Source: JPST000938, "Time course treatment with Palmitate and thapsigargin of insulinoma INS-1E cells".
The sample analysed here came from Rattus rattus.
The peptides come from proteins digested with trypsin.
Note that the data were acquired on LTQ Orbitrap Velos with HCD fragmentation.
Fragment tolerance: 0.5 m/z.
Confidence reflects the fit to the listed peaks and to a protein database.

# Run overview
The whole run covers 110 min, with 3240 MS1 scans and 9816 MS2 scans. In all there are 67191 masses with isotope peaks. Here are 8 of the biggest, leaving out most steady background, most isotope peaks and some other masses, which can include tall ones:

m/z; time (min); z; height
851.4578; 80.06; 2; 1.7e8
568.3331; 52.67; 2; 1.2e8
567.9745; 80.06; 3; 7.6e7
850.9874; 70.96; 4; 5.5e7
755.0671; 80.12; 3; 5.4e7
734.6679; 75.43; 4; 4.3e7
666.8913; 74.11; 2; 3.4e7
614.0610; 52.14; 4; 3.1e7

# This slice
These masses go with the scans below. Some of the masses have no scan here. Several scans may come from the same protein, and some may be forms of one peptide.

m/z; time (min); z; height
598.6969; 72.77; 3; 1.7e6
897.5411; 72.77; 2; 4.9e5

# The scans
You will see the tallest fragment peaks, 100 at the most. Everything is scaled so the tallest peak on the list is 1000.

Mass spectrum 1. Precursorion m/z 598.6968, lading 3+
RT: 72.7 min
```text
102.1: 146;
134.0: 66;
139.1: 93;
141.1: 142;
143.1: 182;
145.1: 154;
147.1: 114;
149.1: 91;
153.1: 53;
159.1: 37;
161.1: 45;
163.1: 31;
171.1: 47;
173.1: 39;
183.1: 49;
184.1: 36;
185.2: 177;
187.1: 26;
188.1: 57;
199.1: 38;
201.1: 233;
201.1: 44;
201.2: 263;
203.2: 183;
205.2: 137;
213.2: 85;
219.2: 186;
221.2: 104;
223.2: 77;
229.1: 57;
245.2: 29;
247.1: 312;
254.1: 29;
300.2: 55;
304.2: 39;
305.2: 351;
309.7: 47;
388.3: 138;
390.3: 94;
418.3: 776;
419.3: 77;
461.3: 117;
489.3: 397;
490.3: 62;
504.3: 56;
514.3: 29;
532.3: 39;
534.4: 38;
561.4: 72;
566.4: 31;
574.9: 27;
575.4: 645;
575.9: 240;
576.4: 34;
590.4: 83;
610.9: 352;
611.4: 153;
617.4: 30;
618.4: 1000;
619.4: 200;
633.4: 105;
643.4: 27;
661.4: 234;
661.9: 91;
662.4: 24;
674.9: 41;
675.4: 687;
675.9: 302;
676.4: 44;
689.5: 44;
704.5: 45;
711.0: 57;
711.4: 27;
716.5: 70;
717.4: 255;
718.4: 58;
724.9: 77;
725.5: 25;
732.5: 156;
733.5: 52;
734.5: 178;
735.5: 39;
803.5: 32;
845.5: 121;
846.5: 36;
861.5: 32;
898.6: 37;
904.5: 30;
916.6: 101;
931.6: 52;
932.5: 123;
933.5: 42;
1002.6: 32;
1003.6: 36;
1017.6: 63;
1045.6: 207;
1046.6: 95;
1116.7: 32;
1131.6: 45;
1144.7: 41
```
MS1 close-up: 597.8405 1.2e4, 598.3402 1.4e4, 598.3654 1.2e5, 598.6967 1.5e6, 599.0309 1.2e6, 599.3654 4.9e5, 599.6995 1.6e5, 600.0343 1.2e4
Interpretation: (itraq8)-TAGGAAQAAAIK(itraq8)R
Certainty: 0.90
From: RCG57023 (rCG_57023, A6JDB9, Rattus norvegicus)
Peaks accounted for: 534.4 b3, 861.5 b7, 932.5 b8, 1003.6 b9, 590.4 y2-NH3, 845.5 y5-NH3, 916.6 y6-NH3, 846.5 y5-NH3 13C

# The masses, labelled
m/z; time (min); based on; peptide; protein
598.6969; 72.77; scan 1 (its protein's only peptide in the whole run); (itraq8)-TAGGAAQAAAIK(itraq8)R; RCG57023 (A6JDB9) (rests on one peptide)
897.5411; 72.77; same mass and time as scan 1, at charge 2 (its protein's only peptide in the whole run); (itraq8)-TAGGAAQAAAIK(itraq8)R; RCG57023 (A6JDB9) (rests on one peptide)